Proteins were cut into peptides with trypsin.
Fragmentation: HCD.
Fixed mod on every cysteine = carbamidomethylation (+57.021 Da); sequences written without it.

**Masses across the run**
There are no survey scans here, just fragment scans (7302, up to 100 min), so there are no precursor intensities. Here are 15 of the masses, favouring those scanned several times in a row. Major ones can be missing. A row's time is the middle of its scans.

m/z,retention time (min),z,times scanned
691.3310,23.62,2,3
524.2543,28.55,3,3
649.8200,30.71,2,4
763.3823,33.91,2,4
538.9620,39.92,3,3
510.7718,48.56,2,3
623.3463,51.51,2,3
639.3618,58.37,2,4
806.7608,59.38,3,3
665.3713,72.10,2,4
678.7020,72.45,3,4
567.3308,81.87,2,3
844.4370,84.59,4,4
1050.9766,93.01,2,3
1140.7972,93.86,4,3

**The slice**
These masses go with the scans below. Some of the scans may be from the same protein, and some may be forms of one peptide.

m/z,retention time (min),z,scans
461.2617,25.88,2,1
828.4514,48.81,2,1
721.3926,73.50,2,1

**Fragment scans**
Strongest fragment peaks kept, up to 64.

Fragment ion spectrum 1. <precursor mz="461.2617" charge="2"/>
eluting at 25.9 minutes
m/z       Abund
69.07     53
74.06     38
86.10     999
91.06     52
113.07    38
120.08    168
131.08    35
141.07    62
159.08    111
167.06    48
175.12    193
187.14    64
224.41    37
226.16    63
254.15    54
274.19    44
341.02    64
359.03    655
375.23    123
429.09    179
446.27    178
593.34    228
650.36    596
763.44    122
Best match: GTIGFATVR, probability 99%
Peak assignments: 74.06 immonium T, 86.10 immonium L/I, 120.08 immonium F, 131.08 a2, 141.07 b2-H2O, 159.08 b2, 175.12 y1, 254.15 b3-H2O, 274.19 y2, 375.23 y3, 446.27 y4, 593.34 y5, 650.36 y6, 763.44 y7

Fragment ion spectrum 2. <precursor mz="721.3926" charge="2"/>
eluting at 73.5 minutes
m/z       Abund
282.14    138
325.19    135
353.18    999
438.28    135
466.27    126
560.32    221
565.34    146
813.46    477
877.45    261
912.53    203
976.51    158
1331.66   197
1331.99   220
Best match: (pyro)-QGLALVAM(ox)VGAGVTR, probability 90%
Peak assignments: 282.14 b3, 325.19 a4, 353.18 b4, 466.27 b5, 560.32 y6, 565.34 b6, 813.46 y9-CH4SO, 877.45 y9, 976.51 y10

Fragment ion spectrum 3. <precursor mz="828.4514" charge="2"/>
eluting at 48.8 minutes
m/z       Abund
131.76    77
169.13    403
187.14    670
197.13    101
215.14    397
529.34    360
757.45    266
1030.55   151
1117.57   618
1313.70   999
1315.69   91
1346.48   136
Best match: unassigned

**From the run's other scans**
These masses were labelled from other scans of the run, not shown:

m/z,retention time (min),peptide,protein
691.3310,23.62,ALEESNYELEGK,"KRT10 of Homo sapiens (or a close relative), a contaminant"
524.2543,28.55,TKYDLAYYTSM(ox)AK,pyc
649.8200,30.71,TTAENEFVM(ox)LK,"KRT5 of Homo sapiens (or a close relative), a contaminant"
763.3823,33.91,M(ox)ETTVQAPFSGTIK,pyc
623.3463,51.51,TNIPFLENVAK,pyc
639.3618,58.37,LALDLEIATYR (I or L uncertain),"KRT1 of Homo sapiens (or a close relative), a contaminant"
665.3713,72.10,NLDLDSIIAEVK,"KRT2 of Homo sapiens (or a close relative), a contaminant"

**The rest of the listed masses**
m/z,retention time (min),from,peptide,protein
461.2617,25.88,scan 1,GTIGFATVR,-
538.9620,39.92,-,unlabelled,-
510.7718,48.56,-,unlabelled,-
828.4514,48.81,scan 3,unlabelled,-
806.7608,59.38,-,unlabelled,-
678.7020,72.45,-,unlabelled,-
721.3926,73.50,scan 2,(pyro)-QGLALVAM(ox)VGAGVTR,-
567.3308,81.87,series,"likely an ethoxylated polymer, in a series with steps of C2H4O",-
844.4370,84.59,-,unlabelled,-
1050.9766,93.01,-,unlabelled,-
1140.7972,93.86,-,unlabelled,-